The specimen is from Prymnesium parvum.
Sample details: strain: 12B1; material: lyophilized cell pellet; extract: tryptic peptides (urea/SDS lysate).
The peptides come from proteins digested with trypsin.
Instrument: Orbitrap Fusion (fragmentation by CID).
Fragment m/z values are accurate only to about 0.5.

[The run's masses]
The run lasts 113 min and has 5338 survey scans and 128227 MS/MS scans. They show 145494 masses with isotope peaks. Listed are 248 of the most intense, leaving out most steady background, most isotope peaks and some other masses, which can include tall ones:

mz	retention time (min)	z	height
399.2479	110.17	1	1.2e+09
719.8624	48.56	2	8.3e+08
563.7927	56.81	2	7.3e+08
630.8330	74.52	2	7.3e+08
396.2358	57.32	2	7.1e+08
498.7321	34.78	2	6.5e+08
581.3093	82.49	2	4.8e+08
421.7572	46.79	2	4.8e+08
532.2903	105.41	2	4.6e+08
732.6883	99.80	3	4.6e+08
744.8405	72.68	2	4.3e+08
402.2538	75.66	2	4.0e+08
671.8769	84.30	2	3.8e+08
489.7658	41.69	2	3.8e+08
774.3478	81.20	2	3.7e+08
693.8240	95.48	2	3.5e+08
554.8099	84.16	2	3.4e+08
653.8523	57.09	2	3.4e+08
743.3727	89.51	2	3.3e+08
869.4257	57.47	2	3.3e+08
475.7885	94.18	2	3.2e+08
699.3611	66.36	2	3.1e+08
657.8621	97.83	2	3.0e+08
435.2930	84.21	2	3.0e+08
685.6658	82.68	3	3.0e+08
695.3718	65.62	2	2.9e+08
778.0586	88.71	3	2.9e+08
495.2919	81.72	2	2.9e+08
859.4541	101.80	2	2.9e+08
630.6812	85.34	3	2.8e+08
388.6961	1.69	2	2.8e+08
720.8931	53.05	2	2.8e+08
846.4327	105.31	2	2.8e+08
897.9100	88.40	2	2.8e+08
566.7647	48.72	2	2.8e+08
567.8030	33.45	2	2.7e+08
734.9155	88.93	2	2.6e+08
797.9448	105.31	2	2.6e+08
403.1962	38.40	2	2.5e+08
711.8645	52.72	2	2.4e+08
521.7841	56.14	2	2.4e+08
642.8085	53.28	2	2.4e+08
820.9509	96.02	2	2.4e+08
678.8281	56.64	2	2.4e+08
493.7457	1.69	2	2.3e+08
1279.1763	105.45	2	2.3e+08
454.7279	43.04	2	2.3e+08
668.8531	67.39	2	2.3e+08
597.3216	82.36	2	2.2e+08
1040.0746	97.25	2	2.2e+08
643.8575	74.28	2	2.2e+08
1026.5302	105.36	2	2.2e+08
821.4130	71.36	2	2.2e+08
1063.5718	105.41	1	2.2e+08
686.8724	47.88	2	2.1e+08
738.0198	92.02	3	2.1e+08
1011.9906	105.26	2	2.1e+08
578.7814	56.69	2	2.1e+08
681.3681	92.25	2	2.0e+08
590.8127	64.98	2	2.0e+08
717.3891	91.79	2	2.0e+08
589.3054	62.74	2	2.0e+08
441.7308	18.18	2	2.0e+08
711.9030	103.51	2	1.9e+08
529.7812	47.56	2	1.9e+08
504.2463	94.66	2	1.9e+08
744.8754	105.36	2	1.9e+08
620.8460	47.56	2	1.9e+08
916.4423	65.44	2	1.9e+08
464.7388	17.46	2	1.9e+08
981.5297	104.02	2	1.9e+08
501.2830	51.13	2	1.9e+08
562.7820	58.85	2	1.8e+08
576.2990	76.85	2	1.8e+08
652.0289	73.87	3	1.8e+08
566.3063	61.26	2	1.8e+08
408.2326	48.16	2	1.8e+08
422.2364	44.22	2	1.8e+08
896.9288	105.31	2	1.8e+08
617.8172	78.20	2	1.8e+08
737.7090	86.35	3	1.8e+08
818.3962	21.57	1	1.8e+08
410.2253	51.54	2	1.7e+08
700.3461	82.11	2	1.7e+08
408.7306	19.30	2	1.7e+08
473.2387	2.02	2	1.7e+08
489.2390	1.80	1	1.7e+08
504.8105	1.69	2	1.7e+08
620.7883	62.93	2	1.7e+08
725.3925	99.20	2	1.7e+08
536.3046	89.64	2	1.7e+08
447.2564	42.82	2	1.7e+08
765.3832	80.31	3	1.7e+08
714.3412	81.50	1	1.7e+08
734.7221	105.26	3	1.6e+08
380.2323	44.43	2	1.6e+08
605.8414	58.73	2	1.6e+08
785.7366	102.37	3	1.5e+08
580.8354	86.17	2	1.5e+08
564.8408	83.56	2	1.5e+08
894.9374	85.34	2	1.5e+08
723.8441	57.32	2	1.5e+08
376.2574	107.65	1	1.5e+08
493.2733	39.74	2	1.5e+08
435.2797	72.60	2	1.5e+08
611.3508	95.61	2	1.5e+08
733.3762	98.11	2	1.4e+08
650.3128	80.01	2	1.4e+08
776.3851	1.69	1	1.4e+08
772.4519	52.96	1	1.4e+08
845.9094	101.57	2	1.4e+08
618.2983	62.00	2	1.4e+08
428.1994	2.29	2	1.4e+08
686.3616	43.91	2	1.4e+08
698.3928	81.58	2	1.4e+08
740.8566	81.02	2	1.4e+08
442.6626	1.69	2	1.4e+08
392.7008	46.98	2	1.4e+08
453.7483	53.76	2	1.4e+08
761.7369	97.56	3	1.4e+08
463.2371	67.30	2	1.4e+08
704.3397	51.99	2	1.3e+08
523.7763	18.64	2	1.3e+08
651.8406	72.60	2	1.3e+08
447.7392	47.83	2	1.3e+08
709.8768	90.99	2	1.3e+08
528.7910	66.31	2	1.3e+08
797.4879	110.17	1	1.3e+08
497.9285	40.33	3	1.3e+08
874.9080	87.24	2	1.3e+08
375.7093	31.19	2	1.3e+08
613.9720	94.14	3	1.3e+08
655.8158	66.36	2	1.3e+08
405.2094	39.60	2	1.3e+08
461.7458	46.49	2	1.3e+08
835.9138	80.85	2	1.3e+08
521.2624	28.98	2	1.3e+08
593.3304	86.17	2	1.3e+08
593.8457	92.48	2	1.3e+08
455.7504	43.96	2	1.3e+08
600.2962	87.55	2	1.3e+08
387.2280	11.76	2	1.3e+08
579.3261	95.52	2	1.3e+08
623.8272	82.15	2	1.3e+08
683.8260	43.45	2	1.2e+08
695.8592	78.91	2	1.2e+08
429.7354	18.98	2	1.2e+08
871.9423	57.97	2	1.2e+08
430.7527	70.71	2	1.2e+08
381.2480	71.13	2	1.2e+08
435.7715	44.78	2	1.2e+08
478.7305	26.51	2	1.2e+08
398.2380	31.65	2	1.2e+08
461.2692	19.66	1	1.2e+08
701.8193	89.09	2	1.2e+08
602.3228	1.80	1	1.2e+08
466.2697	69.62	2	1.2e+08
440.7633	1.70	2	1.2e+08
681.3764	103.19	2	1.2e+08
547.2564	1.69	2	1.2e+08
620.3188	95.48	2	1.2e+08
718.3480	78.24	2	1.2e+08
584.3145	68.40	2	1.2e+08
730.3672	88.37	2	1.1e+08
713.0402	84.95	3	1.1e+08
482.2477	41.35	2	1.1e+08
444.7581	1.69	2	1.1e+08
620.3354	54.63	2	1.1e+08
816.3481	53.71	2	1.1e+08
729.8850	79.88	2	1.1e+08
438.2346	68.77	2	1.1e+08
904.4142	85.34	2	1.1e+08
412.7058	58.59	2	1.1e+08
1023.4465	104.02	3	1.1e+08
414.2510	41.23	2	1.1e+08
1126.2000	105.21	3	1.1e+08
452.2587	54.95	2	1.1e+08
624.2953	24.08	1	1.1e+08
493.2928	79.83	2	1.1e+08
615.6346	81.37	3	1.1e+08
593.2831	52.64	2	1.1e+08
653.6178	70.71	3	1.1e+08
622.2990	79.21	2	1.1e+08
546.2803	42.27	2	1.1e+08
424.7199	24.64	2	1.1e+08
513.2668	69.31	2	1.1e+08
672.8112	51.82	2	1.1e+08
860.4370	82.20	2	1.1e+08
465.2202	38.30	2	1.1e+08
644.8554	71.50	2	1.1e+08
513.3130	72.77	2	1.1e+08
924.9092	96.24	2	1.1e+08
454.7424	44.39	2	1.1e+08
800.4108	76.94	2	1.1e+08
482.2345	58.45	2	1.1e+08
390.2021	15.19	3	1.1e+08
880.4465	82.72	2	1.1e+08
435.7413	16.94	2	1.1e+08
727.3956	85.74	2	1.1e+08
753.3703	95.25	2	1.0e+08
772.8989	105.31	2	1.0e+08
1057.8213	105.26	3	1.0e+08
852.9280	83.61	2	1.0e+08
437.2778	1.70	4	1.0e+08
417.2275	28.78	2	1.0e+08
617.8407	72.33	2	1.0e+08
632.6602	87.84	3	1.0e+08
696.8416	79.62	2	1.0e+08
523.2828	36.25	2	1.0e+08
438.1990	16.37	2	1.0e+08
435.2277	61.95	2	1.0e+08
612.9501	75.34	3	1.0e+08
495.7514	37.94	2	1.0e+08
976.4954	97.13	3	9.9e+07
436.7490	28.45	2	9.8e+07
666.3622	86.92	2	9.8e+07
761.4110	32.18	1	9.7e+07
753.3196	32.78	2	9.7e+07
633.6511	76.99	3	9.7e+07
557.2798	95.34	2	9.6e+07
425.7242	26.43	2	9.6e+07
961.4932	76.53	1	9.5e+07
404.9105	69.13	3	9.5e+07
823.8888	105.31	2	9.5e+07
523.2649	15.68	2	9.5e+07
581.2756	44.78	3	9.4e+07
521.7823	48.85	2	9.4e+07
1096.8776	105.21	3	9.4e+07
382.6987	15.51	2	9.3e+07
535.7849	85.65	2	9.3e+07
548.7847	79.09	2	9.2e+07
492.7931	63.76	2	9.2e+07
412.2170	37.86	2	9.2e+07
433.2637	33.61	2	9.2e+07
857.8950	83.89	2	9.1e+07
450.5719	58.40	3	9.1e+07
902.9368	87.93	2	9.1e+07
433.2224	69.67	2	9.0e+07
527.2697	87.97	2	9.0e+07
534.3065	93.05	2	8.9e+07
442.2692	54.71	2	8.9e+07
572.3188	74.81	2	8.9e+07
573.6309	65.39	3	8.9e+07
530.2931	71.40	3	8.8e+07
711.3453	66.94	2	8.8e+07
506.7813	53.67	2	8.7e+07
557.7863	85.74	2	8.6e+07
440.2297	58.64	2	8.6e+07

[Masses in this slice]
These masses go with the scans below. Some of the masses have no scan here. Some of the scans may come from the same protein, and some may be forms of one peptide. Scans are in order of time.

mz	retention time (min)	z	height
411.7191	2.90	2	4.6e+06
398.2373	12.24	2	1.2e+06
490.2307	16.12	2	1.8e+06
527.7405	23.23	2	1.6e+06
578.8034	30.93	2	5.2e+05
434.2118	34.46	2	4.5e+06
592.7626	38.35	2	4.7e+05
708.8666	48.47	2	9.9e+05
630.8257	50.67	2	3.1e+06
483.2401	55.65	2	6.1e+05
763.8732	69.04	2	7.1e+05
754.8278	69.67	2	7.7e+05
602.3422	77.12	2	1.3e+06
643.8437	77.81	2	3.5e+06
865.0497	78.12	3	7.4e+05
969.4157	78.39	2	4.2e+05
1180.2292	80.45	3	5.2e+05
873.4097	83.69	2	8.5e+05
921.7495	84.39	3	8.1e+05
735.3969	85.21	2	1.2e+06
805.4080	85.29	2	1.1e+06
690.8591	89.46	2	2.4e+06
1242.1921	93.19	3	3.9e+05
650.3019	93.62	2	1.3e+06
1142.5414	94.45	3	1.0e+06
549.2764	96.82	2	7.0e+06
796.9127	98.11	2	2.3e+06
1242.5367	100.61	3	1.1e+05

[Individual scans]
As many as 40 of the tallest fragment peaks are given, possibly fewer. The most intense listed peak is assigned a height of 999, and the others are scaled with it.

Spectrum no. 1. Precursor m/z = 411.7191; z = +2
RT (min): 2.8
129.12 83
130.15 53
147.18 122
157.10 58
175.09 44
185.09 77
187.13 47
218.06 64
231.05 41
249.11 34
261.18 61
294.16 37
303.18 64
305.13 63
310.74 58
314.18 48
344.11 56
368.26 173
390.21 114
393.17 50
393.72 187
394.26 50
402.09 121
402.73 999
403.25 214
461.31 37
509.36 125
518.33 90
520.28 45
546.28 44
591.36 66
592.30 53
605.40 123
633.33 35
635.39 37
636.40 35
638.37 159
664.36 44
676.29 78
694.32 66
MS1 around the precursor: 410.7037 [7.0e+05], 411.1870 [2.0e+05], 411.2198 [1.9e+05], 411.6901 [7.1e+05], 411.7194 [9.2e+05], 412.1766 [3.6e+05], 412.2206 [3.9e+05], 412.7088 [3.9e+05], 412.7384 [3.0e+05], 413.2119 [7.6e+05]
What it could be:
* LAEFGSAK	70%
* SPESFKK	30%
More than one peptide fits the precursor and some of the fragments.
From: Vacuolar protein sorting-associated protein 45 (AB1Y20_012903, A0AB34IJQ6), if the peptide is right
What each peak is under the best match: 129.12 [y(1)-H2O]; 147.18 [y(1)]; 157.10 [a(2)]; 185.09 [b(2)]; 218.06 [y(2)]; 305.13 [y(3)]; 314.18 [b(3)]; 402.73 [precursor-H2O^2]; 461.31 [b(4)]; 509.36 [y(5)]; 518.33 [b(5)]; 605.40 [b(6)]; 638.37 [y(6)]; 676.29 [b(7)]

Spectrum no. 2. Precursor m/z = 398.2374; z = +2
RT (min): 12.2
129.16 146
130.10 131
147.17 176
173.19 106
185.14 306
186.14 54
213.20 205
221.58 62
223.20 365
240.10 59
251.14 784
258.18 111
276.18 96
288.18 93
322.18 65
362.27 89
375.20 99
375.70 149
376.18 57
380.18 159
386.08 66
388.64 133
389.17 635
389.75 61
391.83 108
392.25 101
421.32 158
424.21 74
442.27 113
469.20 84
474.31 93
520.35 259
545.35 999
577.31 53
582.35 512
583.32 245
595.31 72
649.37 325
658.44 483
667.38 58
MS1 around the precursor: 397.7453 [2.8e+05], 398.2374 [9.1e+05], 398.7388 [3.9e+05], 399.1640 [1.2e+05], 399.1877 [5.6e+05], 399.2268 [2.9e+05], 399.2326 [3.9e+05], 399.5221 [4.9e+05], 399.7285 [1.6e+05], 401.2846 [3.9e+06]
What it could be:
* HLAVVEK	99%
From: Vacuolar protein sorting-associated protein 45 (AB1Y20_012903, A0AB34IJQ6)
What each peak is: 129.16 [y(1)-H2O]; 147.17 [y(1)]; 223.20 [a(2)]; 251.14 [b(2)]; 258.18 [y(2)-H2O]; 276.18 [y(2)]; 322.18 [b(3)]; 375.20 [y(3)]; 389.17 [precursor-H2O^2]; 421.32 [b(4)]; 474.31 [y(4)]; 520.35 [b(5)]; 545.35 [y(5)]; 649.37 [b(6)]; 658.44 [y(6)]

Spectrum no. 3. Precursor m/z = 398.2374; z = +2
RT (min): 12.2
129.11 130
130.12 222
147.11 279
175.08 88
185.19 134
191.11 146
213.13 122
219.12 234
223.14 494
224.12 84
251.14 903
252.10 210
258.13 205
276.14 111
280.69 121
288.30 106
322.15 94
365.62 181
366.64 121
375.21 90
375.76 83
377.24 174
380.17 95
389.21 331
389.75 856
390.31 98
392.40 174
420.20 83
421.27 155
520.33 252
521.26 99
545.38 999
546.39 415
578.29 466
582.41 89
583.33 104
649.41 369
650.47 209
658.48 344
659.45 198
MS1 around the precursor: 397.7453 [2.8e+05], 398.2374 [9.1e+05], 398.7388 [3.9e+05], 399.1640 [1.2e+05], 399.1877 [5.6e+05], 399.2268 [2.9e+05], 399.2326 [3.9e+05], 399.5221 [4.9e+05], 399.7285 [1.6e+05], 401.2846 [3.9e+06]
The same precursor as scan 2 and at about the same time. The peaks in common include scan 2's b(4), b(5), b(6), y(1), y(2), y(3), y(5) and y(6).
What it could be:
* HLAVVEK	99%
From: Vacuolar protein sorting-associated protein 45 (AB1Y20_012903, A0AB34IJQ6)
What each peak is: 129.11 [y(1)-H2O]; 130.12 [y(1)-NH3]; 147.11 [y(1)]; 223.14 [a(2)]; 251.14 [b(2)]; 258.13 [y(2)-H2O]; 276.14 [y(2)]; 322.15 [b(3)]; 375.21 [y(3)]; 389.21 [precursor-H2O^2]; 421.27 [b(4)]; 520.33 [b(5)]; 521.26 [b(5)+i]; 545.38 [y(5)]; 546.39 [y(5)+i]; 649.41 [b(6)]; 658.48 [y(6)]

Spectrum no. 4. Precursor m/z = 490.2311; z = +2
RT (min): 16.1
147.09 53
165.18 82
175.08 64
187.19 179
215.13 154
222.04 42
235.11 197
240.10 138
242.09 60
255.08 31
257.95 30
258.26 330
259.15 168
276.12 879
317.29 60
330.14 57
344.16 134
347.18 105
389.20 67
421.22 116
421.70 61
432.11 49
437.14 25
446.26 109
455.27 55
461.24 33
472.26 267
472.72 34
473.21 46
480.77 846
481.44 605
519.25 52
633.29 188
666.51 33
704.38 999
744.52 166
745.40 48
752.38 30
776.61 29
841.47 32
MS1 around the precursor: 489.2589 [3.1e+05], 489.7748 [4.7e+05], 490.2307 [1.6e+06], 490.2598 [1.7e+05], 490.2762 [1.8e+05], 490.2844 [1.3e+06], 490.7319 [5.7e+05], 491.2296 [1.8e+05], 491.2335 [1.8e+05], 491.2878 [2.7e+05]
What it could be:
* FQANSDAAR	99%
From: Vacuolar protein sorting-associated protein 45 (AB1Y20_012903, A0AB34IJQ6)
What each peak is: 175.08 [y(1)]; 258.26 [b(2)-H2O]; 276.12 [b(2)]; 330.14 [b(3)-NH3]; 347.18 [b(3)]; 432.11 [y(4)]; 461.24 [b(4)]; 480.77 [precursor-H2O^2]; 519.25 [y(5)]; 633.29 [y(6)]; 704.38 [y(7)]

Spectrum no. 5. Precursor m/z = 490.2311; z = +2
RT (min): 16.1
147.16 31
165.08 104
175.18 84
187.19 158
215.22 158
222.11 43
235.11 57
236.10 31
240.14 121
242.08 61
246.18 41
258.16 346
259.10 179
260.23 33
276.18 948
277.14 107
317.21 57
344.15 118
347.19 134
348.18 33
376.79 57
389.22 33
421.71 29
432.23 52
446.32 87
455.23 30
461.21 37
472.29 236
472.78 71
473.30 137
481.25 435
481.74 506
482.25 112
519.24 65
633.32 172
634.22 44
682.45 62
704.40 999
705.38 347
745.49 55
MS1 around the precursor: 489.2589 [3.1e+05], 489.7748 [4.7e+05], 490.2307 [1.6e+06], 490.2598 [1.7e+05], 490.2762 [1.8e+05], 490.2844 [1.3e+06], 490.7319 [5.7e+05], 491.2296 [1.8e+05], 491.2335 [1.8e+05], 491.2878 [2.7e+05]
The same precursor as scan 4 and at about the same time. Shared peaks include that scan's b(2), b(3), b(4), y(1), y(4), y(5), y(6) and y(7).
What it could be:
* FQANSDAAR	99%
From: Vacuolar protein sorting-associated protein 45 (AB1Y20_012903, A0AB34IJQ6)
What each peak is: 175.18 [y(1)]; 246.18 [y(2)]; 258.16 [b(2)-H2O]; 276.18 [b(2)]; 317.21 [y(3)]; 347.19 [b(3)]; 432.23 [y(4)]; 461.21 [b(4)]; 481.25 [precursor-H2O^2]; 519.24 [y(5)]; 633.32 [y(6)]; 634.22 [y(6)+i]; 704.40 [y(7)]; 705.38 [y(7)+i]

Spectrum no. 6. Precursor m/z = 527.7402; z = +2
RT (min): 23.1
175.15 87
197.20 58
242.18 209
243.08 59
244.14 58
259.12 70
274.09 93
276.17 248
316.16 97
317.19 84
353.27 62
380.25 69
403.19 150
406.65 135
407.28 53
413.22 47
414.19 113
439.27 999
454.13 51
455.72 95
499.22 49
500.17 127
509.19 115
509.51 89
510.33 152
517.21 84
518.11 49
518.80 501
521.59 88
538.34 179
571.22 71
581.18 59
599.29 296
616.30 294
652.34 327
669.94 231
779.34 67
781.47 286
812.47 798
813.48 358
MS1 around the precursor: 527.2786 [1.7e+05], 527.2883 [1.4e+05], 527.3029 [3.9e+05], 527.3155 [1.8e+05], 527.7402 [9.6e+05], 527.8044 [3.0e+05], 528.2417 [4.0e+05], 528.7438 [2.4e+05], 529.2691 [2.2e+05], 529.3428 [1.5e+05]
What it could be:
* SGEENVYTR	99%
From: Vacuolar protein sorting-associated protein 45 (AB1Y20_012903, A0AB34IJQ6)
What each peak is: 175.15 [y(1)]; 259.12 [y(2)-NH3]; 274.09 [b(3)]; 276.17 [y(2)]; 403.19 [b(4)]; 439.27 [y(3)]; 455.72 [y(7)^2]; 499.22 [b(5)-H2O]; 500.17 [b(5)-NH3]; 517.21 [b(5)]; 518.80 [precursor-H2O^2]; 538.34 [y(4)]; 599.29 [b(6)-NH3]; 616.30 [b(6)]; 652.34 [y(5)]; 779.34 [b(7)]; 781.47 [y(6)]

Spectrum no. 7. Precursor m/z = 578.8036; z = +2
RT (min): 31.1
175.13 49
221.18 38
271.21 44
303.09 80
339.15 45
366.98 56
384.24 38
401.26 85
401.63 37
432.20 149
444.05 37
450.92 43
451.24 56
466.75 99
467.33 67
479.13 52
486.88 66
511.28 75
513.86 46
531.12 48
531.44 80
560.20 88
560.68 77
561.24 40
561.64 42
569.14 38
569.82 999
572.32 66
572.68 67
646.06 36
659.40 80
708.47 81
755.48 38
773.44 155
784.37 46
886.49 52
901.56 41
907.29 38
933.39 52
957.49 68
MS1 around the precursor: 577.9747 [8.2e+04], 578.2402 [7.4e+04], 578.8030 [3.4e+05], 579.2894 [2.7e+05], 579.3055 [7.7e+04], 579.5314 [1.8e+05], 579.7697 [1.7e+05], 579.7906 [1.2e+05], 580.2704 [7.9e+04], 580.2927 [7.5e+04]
What it could be:
* QAALNQVEQR	99%
From: AAA+ ATPase domain-containing protein (AB1Y20_017932, A0AB34JQH3)
What each peak is: 175.13 [y(1)]; 271.21 [b(3)]; 303.09 [y(2)]; 384.24 [b(4)]; 432.20 [y(3)]; 531.44 [y(4)]; 569.82 [precursor-H2O^2]; 659.40 [y(5)]; 708.47 [b(7)-NH3]; 755.48 [y(6)-H2O]; 773.44 [y(6)]; 886.49 [y(7)]; 957.49 [y(8)]

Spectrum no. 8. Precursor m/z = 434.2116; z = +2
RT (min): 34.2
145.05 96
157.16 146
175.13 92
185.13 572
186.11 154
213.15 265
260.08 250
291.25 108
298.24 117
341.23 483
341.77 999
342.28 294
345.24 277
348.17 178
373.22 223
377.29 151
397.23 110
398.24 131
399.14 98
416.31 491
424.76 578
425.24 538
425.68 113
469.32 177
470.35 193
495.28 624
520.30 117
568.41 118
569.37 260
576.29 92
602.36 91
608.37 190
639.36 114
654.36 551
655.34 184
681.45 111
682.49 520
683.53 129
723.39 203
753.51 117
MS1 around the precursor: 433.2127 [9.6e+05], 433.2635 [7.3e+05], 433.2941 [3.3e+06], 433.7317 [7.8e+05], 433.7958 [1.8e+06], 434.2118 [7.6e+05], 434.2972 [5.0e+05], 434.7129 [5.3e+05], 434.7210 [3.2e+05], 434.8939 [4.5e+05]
What it could be:
* SGDIFSNK	99%
From: Vacuolar protein sorting-associated protein 45 (AB1Y20_012903, A0AB34IJQ6)
What each peak is: 145.05 [b(2)]; 260.08 [b(3)]; 345.24 [a(4)]; 348.17 [y(3)]; 373.22 [b(4)]; 424.76 [precursor-H2O^2]; 495.28 [y(4)]; 520.30 [b(5)]; 608.37 [y(5)]; 723.39 [y(6)]

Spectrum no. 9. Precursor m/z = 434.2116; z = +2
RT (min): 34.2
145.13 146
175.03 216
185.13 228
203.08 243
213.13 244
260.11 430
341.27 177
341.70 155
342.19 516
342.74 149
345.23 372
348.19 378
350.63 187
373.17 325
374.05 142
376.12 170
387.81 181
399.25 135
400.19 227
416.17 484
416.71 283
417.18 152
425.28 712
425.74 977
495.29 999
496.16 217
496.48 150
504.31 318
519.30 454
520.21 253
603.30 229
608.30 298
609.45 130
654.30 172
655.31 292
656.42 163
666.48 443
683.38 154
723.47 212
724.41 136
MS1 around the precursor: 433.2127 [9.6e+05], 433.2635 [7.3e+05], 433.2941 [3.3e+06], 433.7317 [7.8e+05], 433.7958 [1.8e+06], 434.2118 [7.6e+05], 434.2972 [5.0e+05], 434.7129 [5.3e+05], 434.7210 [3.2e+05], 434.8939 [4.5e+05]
Same precursor as scan 8 and at about the same time. Shared peaks include that scan's b(2), b(3), b(4), y(3), y(4), y(5) and y(6).
What it could be:
* SGDIFSNK	99%
From: Vacuolar protein sorting-associated protein 45 (AB1Y20_012903, A0AB34IJQ6)
What each peak is: 145.13 [b(2)]; 260.11 [b(3)]; 348.19 [y(3)]; 373.17 [b(4)]; 425.28 [precursor-H2O^2]; 495.29 [y(4)]; 496.16 [y(4)+i]; 608.30 [y(5)]; 609.45 [y(5)+i]; 723.47 [y(6)]

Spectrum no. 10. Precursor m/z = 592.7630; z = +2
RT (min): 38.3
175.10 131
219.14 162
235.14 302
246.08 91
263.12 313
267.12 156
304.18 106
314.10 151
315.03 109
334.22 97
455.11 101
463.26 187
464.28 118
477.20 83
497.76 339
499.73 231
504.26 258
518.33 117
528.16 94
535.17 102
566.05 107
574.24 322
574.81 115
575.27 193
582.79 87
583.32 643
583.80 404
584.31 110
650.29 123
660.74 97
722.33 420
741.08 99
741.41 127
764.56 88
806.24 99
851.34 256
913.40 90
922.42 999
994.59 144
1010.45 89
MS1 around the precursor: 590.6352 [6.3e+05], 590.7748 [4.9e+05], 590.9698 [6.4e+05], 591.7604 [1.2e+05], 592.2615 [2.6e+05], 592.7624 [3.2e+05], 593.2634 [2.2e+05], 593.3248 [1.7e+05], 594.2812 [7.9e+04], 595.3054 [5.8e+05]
What it could be:
* VYAEMSAEER	99%
From: DNA-directed RNA polymerase RpoA/D/Rpb3-type domain-containing protein (AB1Y20_001047, A0AB34K6L3)
What each peak is: 175.10 [y(1)]; 235.14 [a(2)]; 263.12 [b(2)]; 304.18 [y(2)]; 334.22 [b(3)]; 463.26 [b(4)]; 504.26 [y(4)]; 574.24 [y(5)-NH3]; 583.32 [precursor-H2O^2]; 722.33 [y(6)]; 851.34 [y(7)]; 922.42 [y(8)]; 1010.45 [b(9)]

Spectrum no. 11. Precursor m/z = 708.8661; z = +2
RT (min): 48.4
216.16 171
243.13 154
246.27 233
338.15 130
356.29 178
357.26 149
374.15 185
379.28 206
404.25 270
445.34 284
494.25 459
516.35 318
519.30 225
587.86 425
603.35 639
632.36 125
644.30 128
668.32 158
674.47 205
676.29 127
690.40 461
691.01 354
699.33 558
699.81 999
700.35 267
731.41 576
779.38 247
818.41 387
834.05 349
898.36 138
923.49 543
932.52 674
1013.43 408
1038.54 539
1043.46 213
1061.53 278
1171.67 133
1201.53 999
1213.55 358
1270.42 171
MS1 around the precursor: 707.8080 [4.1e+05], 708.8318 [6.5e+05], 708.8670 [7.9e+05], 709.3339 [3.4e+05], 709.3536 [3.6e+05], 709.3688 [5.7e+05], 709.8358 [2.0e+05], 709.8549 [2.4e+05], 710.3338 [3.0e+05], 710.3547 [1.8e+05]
What it could be:
* ELLENSGASAAQVK	99%
From: Vacuolar protein sorting-associated protein 45 (AB1Y20_012903, A0AB34IJQ6)
What each peak is: 243.13 [b(2)]; 246.27 [y(2)]; 338.15 [b(3)-H2O]; 356.29 [b(3) or y(3)-H2O]; 374.15 [y(3)]; 445.34 [y(4)]; 516.35 [y(5)]; 587.86 [y(12)^2]; 603.35 [y(6)]; 644.30 [y(13)^2]; 668.32 [b(6)-H2O]; 674.47 [y(7)]; 699.81 [precursor-H2O^2]; 731.41 [y(8)]; 818.41 [y(9)]; 932.52 [y(10)]; 1043.46 [b(11)]; 1061.53 [y(11)]; 1171.67 [b(12)]

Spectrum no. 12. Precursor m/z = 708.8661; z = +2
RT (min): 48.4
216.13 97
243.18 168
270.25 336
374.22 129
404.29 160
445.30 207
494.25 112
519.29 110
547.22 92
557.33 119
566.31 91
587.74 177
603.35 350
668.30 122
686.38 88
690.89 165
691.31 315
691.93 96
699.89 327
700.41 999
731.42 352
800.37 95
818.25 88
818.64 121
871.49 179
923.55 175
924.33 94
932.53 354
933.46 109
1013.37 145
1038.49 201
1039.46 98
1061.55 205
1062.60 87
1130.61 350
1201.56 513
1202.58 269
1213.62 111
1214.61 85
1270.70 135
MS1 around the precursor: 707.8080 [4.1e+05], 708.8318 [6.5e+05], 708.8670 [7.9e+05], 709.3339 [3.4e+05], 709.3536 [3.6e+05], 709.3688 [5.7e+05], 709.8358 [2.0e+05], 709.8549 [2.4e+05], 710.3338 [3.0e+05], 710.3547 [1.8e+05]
The same precursor as scan 11 and at about the same time. Shared peaks include that scan's b(2), y(3), y(4), y(6), y(8), y(10), y(11) and y(12)^2.
What it could be:
* ELLENSGASAAQVK	99%
From: Vacuolar protein sorting-associated protein 45 (AB1Y20_012903, A0AB34IJQ6)
What each peak is: 243.18 [b(2)]; 374.22 [y(3)]; 445.30 [y(4)]; 587.74 [y(12)^2]; 603.35 [y(6)]; 668.30 [b(6)-H2O]; 686.38 [b(6)]; 699.89 [precursor-H2O^2]; 731.42 [y(8)]; 800.37 [y(9)-H2O]; 932.53 [y(10)]; 933.46 [y(10)+i]; 1061.55 [y(11)]; 1062.60 [y(11)+i]; 1270.70 [b(13) or y(13)-NH3]

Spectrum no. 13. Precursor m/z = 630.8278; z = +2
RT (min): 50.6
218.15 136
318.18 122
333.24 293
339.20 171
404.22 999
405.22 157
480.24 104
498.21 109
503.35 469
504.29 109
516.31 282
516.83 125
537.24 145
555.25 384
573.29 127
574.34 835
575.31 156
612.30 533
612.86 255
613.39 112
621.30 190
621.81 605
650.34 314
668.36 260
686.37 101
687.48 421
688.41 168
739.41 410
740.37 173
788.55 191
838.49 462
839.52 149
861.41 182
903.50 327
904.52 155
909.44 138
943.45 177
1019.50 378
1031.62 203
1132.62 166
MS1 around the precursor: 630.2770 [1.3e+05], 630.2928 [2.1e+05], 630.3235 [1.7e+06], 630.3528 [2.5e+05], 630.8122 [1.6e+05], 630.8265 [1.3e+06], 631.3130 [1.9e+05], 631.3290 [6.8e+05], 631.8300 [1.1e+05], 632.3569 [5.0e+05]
What it could be: unidentified

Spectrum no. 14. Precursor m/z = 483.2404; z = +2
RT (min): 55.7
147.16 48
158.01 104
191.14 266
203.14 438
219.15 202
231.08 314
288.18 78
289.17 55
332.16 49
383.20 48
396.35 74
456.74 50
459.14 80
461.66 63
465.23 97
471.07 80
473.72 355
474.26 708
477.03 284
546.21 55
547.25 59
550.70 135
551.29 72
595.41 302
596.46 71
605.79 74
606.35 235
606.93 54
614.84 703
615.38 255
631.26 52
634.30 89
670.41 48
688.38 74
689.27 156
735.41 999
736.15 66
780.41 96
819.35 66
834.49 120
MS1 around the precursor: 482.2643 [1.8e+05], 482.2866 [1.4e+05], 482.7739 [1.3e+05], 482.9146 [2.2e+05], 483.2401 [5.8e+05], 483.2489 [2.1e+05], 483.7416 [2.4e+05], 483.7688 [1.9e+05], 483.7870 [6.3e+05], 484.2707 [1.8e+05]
What it could be:
* MVTDIAGMK	99%
From: Vacuolar protein sorting-associated protein 45 (AB1Y20_012903, A0AB34IJQ6)
What each peak is: 147.16 [y(1)]; 203.14 [a(2)]; 231.08 [b(2)]; 332.16 [b(3)]; 474.26 [precursor-H2O^2]; 631.26 [b(6)]; 634.30 [y(6)]; 670.41 [b(7)-H2O]; 688.38 [b(7)]; 735.41 [y(7)]; 819.35 [b(8)]; 834.49 [y(8)]

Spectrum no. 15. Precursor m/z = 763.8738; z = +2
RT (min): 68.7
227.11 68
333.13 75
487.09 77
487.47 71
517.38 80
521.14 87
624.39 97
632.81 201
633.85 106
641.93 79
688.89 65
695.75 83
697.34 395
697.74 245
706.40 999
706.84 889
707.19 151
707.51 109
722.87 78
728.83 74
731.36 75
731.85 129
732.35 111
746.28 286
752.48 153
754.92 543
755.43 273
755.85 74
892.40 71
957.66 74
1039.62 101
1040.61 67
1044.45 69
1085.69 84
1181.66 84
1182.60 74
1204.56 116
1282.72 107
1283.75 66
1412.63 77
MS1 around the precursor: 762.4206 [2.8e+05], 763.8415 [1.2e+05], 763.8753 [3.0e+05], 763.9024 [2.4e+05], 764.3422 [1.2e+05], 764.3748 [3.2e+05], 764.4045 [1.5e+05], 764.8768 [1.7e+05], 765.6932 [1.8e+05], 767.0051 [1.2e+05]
What it could be:
* FPSEDRPPIAATEP	90%
From: C2 domain-containing protein (AB1Y20_010503, A0AB34IRB0)
What each peak is: 632.81 [y(12)-H2O^2 or b(12)-H2O^2]; 697.34 [b(13)-H2O^2]; 706.40 [b(13)^2]; 732.35 [b(6)]; 754.92 [precursor-H2O^2]; 1039.62 [b(9)]; 1040.61 [b(9)+i]; 1181.66 [b(11)]; 1182.60 [b(11)+i]; 1282.72 [y(12) or b(12)]

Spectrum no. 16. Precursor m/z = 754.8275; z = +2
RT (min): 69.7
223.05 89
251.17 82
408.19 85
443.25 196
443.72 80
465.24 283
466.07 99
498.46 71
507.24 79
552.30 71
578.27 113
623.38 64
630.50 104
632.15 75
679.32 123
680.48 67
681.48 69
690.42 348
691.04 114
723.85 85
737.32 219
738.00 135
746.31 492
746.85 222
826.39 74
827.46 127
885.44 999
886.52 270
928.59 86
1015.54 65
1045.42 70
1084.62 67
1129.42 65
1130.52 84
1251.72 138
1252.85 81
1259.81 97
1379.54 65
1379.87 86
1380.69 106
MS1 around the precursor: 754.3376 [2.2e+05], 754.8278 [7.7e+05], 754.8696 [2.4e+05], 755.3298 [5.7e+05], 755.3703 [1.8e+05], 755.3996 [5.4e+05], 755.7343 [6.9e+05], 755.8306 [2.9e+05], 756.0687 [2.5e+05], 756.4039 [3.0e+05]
What it could be:
* SYEDSTFTLGTC[Carbamidomethyl]K	99%
From: EIF-4F 25 kDa subunit (AB1Y20_014559, A0AB34ICD2)
What each peak is: 223.05 [a(2)]; 251.17 [b(2)]; 408.19 [y(3)]; 465.24 [y(4)]; 466.07 [y(4)+i]; 578.27 [y(5)]; 679.32 [y(6)]; 680.48 [y(6)+i]; 746.31 [precursor-H2O^2]; 826.39 [y(7)]; 1129.42 [y(10)]

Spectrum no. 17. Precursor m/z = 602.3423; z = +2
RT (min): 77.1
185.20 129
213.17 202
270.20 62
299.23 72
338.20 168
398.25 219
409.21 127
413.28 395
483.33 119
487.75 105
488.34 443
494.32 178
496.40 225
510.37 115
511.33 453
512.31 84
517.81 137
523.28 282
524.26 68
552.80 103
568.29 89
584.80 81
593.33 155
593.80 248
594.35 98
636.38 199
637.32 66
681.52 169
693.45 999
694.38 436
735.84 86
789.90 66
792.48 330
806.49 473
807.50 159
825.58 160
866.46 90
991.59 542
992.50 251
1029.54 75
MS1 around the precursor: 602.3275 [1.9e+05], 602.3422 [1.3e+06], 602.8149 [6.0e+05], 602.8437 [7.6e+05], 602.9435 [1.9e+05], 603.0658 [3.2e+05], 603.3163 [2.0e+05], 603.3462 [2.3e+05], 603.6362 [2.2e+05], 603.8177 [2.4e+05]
What it could be:
* VLGQLGLNAYR	99%
From: Beta-glucosidase (AB1Y20_018712, A0AB34JPX0)
What each peak is: 185.20 [a(2)]; 213.17 [b(2)]; 270.20 [b(3)]; 338.20 [y(2)]; 398.25 [b(4)]; 409.21 [y(3)]; 483.33 [a(5)]; 494.32 [b(5)-NH3]; 496.40 [y(9)^2]; 511.33 [b(5)]; 512.31 [b(5)+i]; 523.28 [y(4)]; 524.26 [y(4)+i]; 552.80 [y(10)^2]; 568.29 [b(6)]; 593.33 [precursor-H2O^2]; 636.38 [y(5)]; 637.32 [y(5)+i]; 681.52 [b(7)]; 693.45 [y(6)]; 694.38 [y(6)+i]; 806.49 [y(7)]; 807.50 [y(7)+i]; 866.46 [b(9)]; 991.59 [y(9)]; 992.50 [y(9)+i]; 1029.54 [b(10)]

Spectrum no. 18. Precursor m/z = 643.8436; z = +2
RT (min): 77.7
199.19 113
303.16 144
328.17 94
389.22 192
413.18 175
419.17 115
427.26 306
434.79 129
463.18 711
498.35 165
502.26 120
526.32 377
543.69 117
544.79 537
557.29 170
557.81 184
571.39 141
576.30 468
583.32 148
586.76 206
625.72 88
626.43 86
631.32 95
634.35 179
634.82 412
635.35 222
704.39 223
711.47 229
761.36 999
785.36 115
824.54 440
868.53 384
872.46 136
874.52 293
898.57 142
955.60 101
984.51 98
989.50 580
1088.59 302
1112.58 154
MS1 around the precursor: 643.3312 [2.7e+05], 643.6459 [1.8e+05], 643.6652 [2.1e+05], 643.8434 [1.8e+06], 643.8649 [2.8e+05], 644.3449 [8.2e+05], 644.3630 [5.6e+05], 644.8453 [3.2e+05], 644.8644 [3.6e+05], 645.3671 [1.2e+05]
What it could be:
* VVVDLGQLC[Carbamidomethyl]QR	99%
From: C2 domain-containing protein (AB1Y20_010503, A0AB34IRB0)
What each peak is: 199.19 [b(2)]; 303.16 [y(2)]; 413.18 [b(4)]; 463.18 [y(3)]; 498.35 [a(5)]; 526.32 [b(5)]; 544.79 [y(9)^2]; 576.30 [y(4)]; 583.32 [b(6)]; 634.82 [precursor-H2O^2]; 704.39 [y(5)]; 711.47 [b(7)]; 761.36 [y(6)]; 824.54 [b(8)]; 874.52 [y(7)]; 984.51 [b(9)]; 989.50 [y(8)]; 1088.59 [y(9)]; 1112.58 [b(10)]

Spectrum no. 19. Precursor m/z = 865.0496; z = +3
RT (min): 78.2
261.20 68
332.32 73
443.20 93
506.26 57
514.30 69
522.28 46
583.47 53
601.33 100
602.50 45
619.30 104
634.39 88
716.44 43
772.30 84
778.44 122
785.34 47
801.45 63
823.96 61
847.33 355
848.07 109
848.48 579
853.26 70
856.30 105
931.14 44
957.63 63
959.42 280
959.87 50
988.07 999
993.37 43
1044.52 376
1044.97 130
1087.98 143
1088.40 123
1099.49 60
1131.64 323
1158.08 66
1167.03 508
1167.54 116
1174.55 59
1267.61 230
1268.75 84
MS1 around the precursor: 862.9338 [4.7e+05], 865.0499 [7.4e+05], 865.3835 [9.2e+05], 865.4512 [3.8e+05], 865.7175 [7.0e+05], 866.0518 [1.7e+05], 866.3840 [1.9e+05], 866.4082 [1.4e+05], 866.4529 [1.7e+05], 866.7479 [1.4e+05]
What it could be:
* FLASSIGGDVC[Carbamidomethyl]YGEGSYHSSTGDVK	99%
From: Beta-glucosidase (AB1Y20_018712, A0AB34JPX0)
What each peak is: 261.20 [b(2)]; 332.32 [b(3)]; 506.26 [b(5)]; 601.33 [b(6)-H2O]; 602.50 [b(6)-H2O+i]; 619.30 [b(6)]; 778.44 [y(23)^3]; 823.96 [y(15)^2]; 848.48 [b(9)]; 931.14 [y(17)^2]; 959.42 [y(18)^2]; 988.07 [y(19)^2]; 993.37 [y(9)]; 1044.52 [y(20)^2]; 1087.98 [y(21)^2]; 1131.64 [y(22)^2]; 1158.08 [y(23)-H2O^2]; 1167.03 [y(23)^2]; 1174.55 [b(23)^2]

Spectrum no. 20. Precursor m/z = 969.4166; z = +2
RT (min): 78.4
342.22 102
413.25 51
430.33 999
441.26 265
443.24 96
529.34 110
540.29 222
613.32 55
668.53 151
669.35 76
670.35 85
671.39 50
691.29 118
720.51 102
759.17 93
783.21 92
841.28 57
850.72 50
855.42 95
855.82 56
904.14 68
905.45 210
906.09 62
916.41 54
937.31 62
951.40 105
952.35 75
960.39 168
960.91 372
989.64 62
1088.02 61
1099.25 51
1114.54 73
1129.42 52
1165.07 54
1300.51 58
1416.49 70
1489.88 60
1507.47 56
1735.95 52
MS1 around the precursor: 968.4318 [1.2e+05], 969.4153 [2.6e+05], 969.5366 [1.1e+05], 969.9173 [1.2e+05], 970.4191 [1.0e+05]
What it could be:
* QGWYEC[Carbamidomethyl]QMGQGGLGPGGR	90%
From: Beta-glucosidase (AB1Y20_018712, A0AB34JPX0)
What each peak is: 443.24 [y(5)]; 613.32 [y(7)]; 670.35 [y(8)]; 855.42 [y(10)]; 905.45 [y(17)^2]; 952.35 [b(7)]; 960.39 [precursor-H2O^2]; 1114.54 [y(12)]

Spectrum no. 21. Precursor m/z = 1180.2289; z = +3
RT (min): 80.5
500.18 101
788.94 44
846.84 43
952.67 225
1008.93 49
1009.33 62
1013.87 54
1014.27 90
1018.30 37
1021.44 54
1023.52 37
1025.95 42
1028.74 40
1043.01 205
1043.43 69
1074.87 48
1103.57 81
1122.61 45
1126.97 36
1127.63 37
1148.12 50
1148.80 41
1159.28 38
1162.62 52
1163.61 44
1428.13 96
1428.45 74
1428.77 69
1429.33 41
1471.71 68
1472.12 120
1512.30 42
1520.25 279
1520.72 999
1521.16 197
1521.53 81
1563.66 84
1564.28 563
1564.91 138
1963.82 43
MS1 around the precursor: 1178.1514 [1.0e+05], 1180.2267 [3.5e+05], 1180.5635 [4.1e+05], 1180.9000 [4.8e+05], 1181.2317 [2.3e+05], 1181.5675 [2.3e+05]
What it could be:
* ADLISPSPPAASQVTSPSAADSPEWSDSSTRPQAK	60%
* something else	40%
From: Mitochondrial inner membrane protease ATP23 (AB1Y20_021679, A0AB34JKG4), if the peptide is right
What each peak is: 500.18 [b(5)]; 952.67 [y(28)^3]; 1009.33 [y(19)^2]; 1014.27 [y(30)^3]; 1025.95 [b(22)^2]; 1043.01 [y(31)^3]; 1428.13 [y(28)^2]; 1472.12 [y(29)^2]; 1520.25 [y(30)^2]; 1563.66 [y(31)^2]; 1963.82 [b(21)]

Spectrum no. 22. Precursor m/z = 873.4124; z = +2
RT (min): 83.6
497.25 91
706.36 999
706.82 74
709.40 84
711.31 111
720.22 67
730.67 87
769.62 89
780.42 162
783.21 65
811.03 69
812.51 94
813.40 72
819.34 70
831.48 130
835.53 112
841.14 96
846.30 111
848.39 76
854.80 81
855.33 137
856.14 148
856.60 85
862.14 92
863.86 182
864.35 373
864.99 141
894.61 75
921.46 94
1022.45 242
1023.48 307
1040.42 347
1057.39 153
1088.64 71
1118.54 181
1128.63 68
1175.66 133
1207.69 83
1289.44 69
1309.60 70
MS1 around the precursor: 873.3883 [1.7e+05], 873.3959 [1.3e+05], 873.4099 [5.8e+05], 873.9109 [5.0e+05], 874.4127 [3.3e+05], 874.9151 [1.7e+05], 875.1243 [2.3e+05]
What it could be:
* SVVGNGGGPWEPATFDR	99%
From: Vacuolar protein sorting-associated protein 45 (AB1Y20_012903, A0AB34IJQ6)
What each peak is: 497.25 [b(6)-NH3]; 706.36 [y(6)]; 780.42 [y(15)^2]; 835.53 [y(7)]; 864.35 [precursor-H2O^2]; 894.61 [b(10)-NH3]; 1022.45 [b(11)-H2O]; 1023.48 [b(11)-NH3]; 1040.42 [b(11)]; 1118.54 [y(9)]; 1175.66 [y(10)]; 1289.44 [y(12)]; 1309.60 [b(14)]

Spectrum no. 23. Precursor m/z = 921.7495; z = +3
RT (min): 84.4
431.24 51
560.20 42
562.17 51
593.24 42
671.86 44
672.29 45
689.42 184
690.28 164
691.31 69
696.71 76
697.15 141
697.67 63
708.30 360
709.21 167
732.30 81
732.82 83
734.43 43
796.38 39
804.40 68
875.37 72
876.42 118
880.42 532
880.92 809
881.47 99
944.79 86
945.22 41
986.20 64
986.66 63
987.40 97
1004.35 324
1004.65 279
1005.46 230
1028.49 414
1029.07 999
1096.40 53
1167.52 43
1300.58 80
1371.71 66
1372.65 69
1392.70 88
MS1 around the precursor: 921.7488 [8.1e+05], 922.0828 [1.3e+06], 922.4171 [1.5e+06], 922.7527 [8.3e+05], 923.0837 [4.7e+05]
What it could be:
* VDMQSFPAQPAQAPQYEADPAMQSR	90%
From: Zn(2)-C6 fungal-type domain-containing protein (AB1Y20_000950, A0AB34K6W8)
What each peak is: 672.29 [y(6)-NH3]; 689.42 [y(6)]; 697.15 [y(12)^2]; 708.30 [b(6)]; 709.21 [b(6)+i]; 732.82 [y(13)^2]; 796.38 [y(14)^2]; 804.40 [y(7)]; 875.37 [y(8)]; 876.42 [b(8)]; 880.42 [y(16)^2 or b(16)^2]; 945.22 [b(17)^2]; 987.40 [b(9)-NH3 or y(9)-NH3]; 1004.35 [y(9) or b(9)]; 1028.49 [y(19)^2]; 1167.52 [y(10)]; 1300.58 [b(12)]; 1371.71 [b(13)]; 1372.65 [b(13)+i]; 1392.70 [y(12)]

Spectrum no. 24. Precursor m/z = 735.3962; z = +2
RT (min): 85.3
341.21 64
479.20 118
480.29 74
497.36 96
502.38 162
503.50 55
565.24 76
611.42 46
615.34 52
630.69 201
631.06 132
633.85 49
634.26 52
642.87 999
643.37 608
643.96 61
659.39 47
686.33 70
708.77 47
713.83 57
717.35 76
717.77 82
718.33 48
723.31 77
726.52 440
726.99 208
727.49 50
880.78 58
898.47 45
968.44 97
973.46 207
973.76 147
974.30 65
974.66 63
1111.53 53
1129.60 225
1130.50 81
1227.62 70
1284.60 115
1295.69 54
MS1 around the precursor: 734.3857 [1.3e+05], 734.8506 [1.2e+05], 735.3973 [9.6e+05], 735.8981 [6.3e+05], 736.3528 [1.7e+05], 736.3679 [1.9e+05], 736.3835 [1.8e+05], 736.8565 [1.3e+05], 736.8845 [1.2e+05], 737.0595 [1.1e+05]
What it could be:
* ANPTLNEDITLIR	99%
From: AAA+ ATPase domain-containing protein (AB1Y20_017932, A0AB34JQH3)
What each peak is: 479.20 [b(5)-H2O]; 497.36 [b(5)]; 502.38 [y(4)]; 503.50 [y(4)+i]; 611.42 [b(6)]; 615.34 [y(5)]; 642.87 [y(11)^2]; 723.31 [b(7)-NH3]; 726.52 [precursor-H2O^2]; 968.44 [b(9)]; 973.46 [y(8)]; 1284.60 [y(11)]; 1295.69 [b(12)]

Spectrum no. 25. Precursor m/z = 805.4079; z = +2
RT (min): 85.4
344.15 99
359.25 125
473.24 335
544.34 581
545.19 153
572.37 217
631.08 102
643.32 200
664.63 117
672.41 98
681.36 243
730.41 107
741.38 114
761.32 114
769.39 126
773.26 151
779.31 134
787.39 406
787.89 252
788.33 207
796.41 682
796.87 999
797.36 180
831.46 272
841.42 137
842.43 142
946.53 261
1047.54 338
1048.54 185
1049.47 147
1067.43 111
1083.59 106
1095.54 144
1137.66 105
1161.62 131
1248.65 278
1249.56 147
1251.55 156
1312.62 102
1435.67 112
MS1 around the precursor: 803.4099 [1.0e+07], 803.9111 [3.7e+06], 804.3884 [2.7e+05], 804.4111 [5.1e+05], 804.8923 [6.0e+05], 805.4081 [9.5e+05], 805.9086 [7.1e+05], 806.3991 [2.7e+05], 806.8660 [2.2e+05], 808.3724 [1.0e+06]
What it could be:
* FTLSNTDTSVANALR	99%
From: DNA-directed RNA polymerase RpoA/D/Rpb3-type domain-containing protein (AB1Y20_001047, A0AB34K6L3)
What each peak is: 344.15 [b(3)-H2O]; 359.25 [y(3)]; 473.24 [y(4)]; 544.34 [y(5)]; 572.37 [y(11)-H2O^2]; 643.32 [y(6)]; 672.41 [y(13)-H2O^2]; 681.36 [y(13)^2]; 730.41 [y(7)]; 761.32 [b(7)-H2O]; 779.31 [b(7)]; 796.87 [precursor-H2O^2]; 831.46 [y(8)]; 946.53 [y(9)]; 1047.54 [y(10)]; 1137.66 [b(11)]; 1161.62 [y(11)]; 1248.65 [y(12)]; 1249.56 [y(12)+i]; 1251.55 [b(12)]; 1435.67 [b(14)]

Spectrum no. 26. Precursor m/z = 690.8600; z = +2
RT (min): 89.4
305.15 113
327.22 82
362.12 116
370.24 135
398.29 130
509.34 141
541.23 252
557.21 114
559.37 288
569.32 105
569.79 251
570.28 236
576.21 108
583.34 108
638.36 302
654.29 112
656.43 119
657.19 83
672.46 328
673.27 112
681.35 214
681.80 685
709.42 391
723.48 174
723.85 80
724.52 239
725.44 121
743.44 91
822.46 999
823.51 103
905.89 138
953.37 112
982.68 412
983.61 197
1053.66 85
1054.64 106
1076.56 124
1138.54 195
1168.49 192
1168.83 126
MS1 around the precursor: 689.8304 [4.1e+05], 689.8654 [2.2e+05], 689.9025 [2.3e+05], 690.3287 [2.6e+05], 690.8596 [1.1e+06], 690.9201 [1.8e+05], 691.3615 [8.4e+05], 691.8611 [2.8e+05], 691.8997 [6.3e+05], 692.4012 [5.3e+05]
What it could be:
* LVNTMLAEFGSAK	99%
From: Vacuolar protein sorting-associated protein 45 (AB1Y20_012903, A0AB34IJQ6)
What each peak is: 305.15 [y(3)]; 327.22 [b(3)]; 362.12 [y(4)]; 509.34 [y(5)]; 541.23 [b(5)-H2O]; 559.37 [b(5)]; 638.36 [y(6)]; 672.46 [b(6)]; 673.27 [b(6)+i]; 681.80 [precursor-H2O^2]; 709.42 [y(7)]; 743.44 [b(7)]; 822.46 [y(8)]; 823.51 [y(8)+i]; 1054.64 [y(10)]; 1076.56 [b(10)]; 1168.49 [y(11)]

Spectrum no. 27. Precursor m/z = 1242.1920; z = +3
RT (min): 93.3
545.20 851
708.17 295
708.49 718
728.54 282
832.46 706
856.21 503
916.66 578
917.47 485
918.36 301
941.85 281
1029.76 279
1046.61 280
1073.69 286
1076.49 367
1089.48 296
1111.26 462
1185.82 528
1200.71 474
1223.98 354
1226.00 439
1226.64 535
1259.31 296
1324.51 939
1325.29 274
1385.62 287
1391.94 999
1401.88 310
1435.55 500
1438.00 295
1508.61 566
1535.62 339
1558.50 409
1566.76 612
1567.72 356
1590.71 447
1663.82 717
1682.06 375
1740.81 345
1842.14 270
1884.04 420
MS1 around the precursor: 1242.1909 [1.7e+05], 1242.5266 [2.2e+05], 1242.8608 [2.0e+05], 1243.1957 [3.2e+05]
What it could be:
* DVTAPVADTAGDEPNESDM[Oxidation]EPLEPQDEFYPSGER isolated at M+1	55%
* something else	45%
From: Zn(2)-C6 fungal-type domain-containing protein (AB1Y20_000950, A0AB34K6W8), if the peptide is right
What each peak is: 545.20 [y(5)]; 708.49 [y(6)]; 832.46 [y(14)^2]; 1200.71 [b(23)^2]; 1324.51 [y(11)]; 1391.94 [y(24)^2]; 1508.61 [b(28)^2]; 1535.62 [y(27)^2]; 1566.76 [y(13)]; 1567.72 [y(13)+i]; 1663.82 [y(14)]; 1682.06 [b(31)^2]

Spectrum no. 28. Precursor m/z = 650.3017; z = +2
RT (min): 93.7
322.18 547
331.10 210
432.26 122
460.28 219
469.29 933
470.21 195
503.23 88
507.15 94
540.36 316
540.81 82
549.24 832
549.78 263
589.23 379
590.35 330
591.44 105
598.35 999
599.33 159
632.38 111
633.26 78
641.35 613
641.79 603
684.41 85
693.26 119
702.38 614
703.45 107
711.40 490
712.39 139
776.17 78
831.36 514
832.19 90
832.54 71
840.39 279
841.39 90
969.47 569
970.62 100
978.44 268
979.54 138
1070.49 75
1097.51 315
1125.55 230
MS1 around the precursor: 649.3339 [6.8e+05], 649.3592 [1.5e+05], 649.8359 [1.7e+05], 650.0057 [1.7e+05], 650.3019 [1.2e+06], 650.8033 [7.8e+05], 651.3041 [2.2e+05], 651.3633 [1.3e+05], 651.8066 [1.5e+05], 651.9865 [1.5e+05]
What it could be:
* AMQEELEFFR	99%
From: C2 domain-containing protein (AB1Y20_010503, A0AB34IRB0)
What each peak is: 322.18 [y(2)]; 331.10 [b(3)]; 432.26 [a(4)]; 460.28 [b(4)]; 469.29 [y(3)]; 470.21 [y(3)+i]; 549.24 [y(8)^2]; 589.23 [b(5)]; 598.35 [y(4)]; 599.33 [y(4)+i]; 641.35 [precursor-H2O^2]; 684.41 [b(6)-H2O]; 702.38 [b(6)]; 703.45 [b(6)+i]; 711.40 [y(5)]; 712.39 [y(5)+i]; 831.36 [b(7)]; 832.19 [b(7)+i]; 840.39 [y(6)]; 841.39 [y(6)+i]; 969.47 [y(7)]; 970.62 [y(7)+i]; 978.44 [b(8)]; 979.54 [b(8)+i]; 1097.51 [y(8)]; 1125.55 [b(9)]

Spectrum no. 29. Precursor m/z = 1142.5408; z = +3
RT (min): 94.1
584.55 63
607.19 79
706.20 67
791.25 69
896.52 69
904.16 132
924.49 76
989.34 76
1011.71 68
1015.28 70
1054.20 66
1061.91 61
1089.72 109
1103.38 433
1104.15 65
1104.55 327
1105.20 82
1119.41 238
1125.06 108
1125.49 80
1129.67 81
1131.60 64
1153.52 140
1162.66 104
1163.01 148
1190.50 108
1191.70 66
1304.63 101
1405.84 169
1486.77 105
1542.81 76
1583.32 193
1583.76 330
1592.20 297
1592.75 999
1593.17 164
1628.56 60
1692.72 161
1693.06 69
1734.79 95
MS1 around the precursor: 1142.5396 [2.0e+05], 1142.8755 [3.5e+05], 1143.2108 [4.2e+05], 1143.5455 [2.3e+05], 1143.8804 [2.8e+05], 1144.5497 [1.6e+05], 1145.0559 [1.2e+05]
What it could be:
* GTEDVKGDADDPPPVLAESQTLTC[Carbamidomethyl]EDTQLVPK	90%
From: Zn(2)-C6 fungal-type domain-containing protein (AB1Y20_000950, A0AB34K6W8)
What each peak is: 584.55 [y(5)]; 904.16 [b(18)^2]; 1011.71 [b(20)^2]; 1061.91 [b(21)^2]; 1089.72 [y(9) or y(30)^3]; 1103.38 [b(11)]; 1153.52 [y(21)-NH3^2 or y(21)-H2O^2]; 1190.50 [y(10)]; 1191.70 [y(10)+i]; 1304.63 [b(25)-H2O^2]; 1592.20 [b(30)^2]

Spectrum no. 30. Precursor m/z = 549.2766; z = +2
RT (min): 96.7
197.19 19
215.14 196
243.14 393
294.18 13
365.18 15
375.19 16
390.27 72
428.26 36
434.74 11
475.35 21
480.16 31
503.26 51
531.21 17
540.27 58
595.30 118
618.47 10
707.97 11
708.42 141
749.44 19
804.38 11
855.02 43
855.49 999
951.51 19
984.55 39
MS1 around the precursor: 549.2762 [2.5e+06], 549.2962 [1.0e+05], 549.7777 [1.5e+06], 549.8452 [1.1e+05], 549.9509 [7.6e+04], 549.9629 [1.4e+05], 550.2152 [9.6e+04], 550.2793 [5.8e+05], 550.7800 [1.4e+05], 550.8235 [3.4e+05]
What it could be:
* LEFLDDAFK	99%
From: Succinate dehydrogenase [ubiquinone] iron-sulfur subunit, mitochondrial (AB1Y20_019508, A0AB34JW22)
What each peak is: 215.14 [a(2)]; 243.14 [b(2)]; 294.18 [y(2)]; 365.18 [y(3)]; 390.27 [b(3)]; 428.26 [y(7)^2]; 475.35 [a(4)]; 480.16 [y(4)]; 503.26 [b(4)]; 540.27 [precursor-H2O^2]; 595.30 [y(5)]; 708.42 [y(6)]; 804.38 [b(7)]; 855.49 [y(7)]; 951.51 [b(8)]; 984.55 [y(8)]

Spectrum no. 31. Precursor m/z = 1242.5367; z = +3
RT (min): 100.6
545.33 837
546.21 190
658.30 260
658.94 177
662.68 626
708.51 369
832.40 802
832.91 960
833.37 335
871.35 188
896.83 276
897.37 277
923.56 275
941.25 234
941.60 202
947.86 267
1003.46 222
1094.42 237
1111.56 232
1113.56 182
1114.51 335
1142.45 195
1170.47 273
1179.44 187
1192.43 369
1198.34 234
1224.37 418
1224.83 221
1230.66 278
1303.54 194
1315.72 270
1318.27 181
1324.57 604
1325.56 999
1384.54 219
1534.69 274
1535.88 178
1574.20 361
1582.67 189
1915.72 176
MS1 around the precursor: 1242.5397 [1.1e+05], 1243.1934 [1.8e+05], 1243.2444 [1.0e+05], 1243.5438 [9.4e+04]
What it could be:
* DVTAPVADTAGDEPNESDM[Oxidation]EPLEPQDEFYPSGER isolated at M+2	85%
* something else	15%
From: Zn(2)-C6 fungal-type domain-containing protein (AB1Y20_000950, A0AB34K6W8)
What each peak is: 545.33 [y(5)]; 546.21 [y(5)+i]; 662.68 [y(11)^2]; 708.51 [y(6)]; 832.40 [y(14)^2]; 897.37 [y(15)^2]; 923.56 [b(10)-H2O]; 941.25 [b(10)]; 1113.56 [b(12)]; 1324.57 [y(11)]; 1582.67 [b(16)]

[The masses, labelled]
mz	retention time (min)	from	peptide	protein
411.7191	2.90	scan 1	LAEFGSAK (uncertain)	Vacuolar protein sorting-associated protein 45 (A0AB34IJQ6), if the peptide is right
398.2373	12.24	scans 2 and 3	HLAVVEK	Vacuolar protein sorting-associated protein 45 (A0AB34IJQ6)
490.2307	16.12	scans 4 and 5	FQANSDAAR	Vacuolar protein sorting-associated protein 45 (A0AB34IJQ6)
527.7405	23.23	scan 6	SGEENVYTR	Vacuolar protein sorting-associated protein 45 (A0AB34IJQ6)
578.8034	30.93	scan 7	QAALNQVEQR	AAA+ ATPase domain-containing protein (A0AB34JQH3)
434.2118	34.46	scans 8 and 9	SGDIFSNK	Vacuolar protein sorting-associated protein 45 (A0AB34IJQ6)
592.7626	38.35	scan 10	VYAEMSAEER	DNA-directed RNA polymerase RpoA/D/Rpb3-type domain-containing protein (A0AB34K6L3)
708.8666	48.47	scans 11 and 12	ELLENSGASAAQVK	Vacuolar protein sorting-associated protein 45 (A0AB34IJQ6)
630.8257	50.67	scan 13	no label	-
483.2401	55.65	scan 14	MVTDIAGMK	Vacuolar protein sorting-associated protein 45 (A0AB34IJQ6)
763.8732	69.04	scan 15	FPSEDRPPIAATEP	C2 domain-containing protein (A0AB34IRB0)
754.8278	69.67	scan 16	SYEDSTFTLGTC[Carbamidomethyl]K	EIF-4F 25 kDa subunit (A0AB34ICD2)
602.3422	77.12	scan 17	VLGQLGLNAYR	Beta-glucosidase (A0AB34JPX0)
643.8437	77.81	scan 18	VVVDLGQLC[Carbamidomethyl]QR	C2 domain-containing protein (A0AB34IRB0)
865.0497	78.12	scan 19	FLASSIGGDVC[Carbamidomethyl]YGEGSYHSSTGDVK	Beta-glucosidase (A0AB34JPX0)
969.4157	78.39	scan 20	QGWYEC[Carbamidomethyl]QMGQGGLGPGGR	Beta-glucosidase (A0AB34JPX0)
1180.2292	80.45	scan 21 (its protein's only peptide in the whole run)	ADLISPSPPAASQVTSPSAADSPEWSDSSTRPQAK (uncertain)	Mitochondrial inner membrane protease ATP23 (A0AB34JKG4), if the peptide is right (rests on one peptide)
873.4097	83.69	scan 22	SVVGNGGGPWEPATFDR	Vacuolar protein sorting-associated protein 45 (A0AB34IJQ6)
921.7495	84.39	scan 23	VDMQSFPAQPAQAPQYEADPAMQSR	Zn(2)-C6 fungal-type domain-containing protein (A0AB34K6W8)
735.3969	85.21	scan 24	ANPTLNEDITLIR	AAA+ ATPase domain-containing protein (A0AB34JQH3)
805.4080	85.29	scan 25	FTLSNTDTSVANALR	DNA-directed RNA polymerase RpoA/D/Rpb3-type domain-containing protein (A0AB34K6L3)
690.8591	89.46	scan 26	LVNTMLAEFGSAK	Vacuolar protein sorting-associated protein 45 (A0AB34IJQ6)
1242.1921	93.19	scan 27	DVTAPVADTAGDEPNESDM[Oxidation]EPLEPQDEFYPSGER isolated at M+1 (uncertain)	Zn(2)-C6 fungal-type domain-containing protein (A0AB34K6W8), if the peptide is right
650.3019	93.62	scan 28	AMQEELEFFR	C2 domain-containing protein (A0AB34IRB0)
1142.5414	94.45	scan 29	GTEDVKGDADDPPPVLAESQTLTC[Carbamidomethyl]EDTQLVPK	Zn(2)-C6 fungal-type domain-containing protein (A0AB34K6W8)
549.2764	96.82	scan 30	LEFLDDAFK	Succinate dehydrogenase [ubiquinone] iron-sulfur subunit, mitochondrial (A0AB34JW22)
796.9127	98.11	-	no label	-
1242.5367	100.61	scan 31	DVTAPVADTAGDEPNESDM[Oxidation]EPLEPQDEFYPSGER isolated at M+2	Zn(2)-C6 fungal-type domain-containing protein (A0AB34K6W8)

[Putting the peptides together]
- Scans 2, 3, 4, 5, 6, 8, 9, 11, 12, 14, 22 and 26: 8 peptides of Vacuolar protein sorting-associated protein 45 (AB1Y20_012903, A0AB34IJQ6). These scans cover residues 146-154, 274-290, 310-318, 458-464, 535-561, 563-570 and 586-594 of its 739 residues. Scan 1 may belong here too.
- Scans 7 and 24: 2 peptides of AAA+ ATPase domain-containing protein (AB1Y20_017932, A0AB34JQH3). These scans cover residues 1595-1607 and 2859-2868 of its 4067 residues.
- Scans 10 and 25: 2 peptides of DNA-directed RNA polymerase RpoA/D/Rpb3-type domain-containing protein (AB1Y20_001047, A0AB34K6L3). These scans cover residues 63-77 and 248-257 of its 357 residues.
- Scans 15, 18 and 28: 3 peptides of C2 domain-containing protein (AB1Y20_010503, A0AB34IRB0). These scans cover residues 215-225, 592-601 and 679-692 of its 692 residues.
- Scans 17, 19 and 20: 3 peptides of Beta-glucosidase (AB1Y20_018712, A0AB34JPX0). These scans cover residues 143-153, 225-242 and 625-649 of its 703 residues.
- Scans 23, 29 and 31: 3 peptides of Zn(2)-C6 fungal-type domain-containing protein (AB1Y20_000950, A0AB34K6W8). These scans cover residues 25-90 and 342-366 of its 401 residues. Scan 27 may belong here too.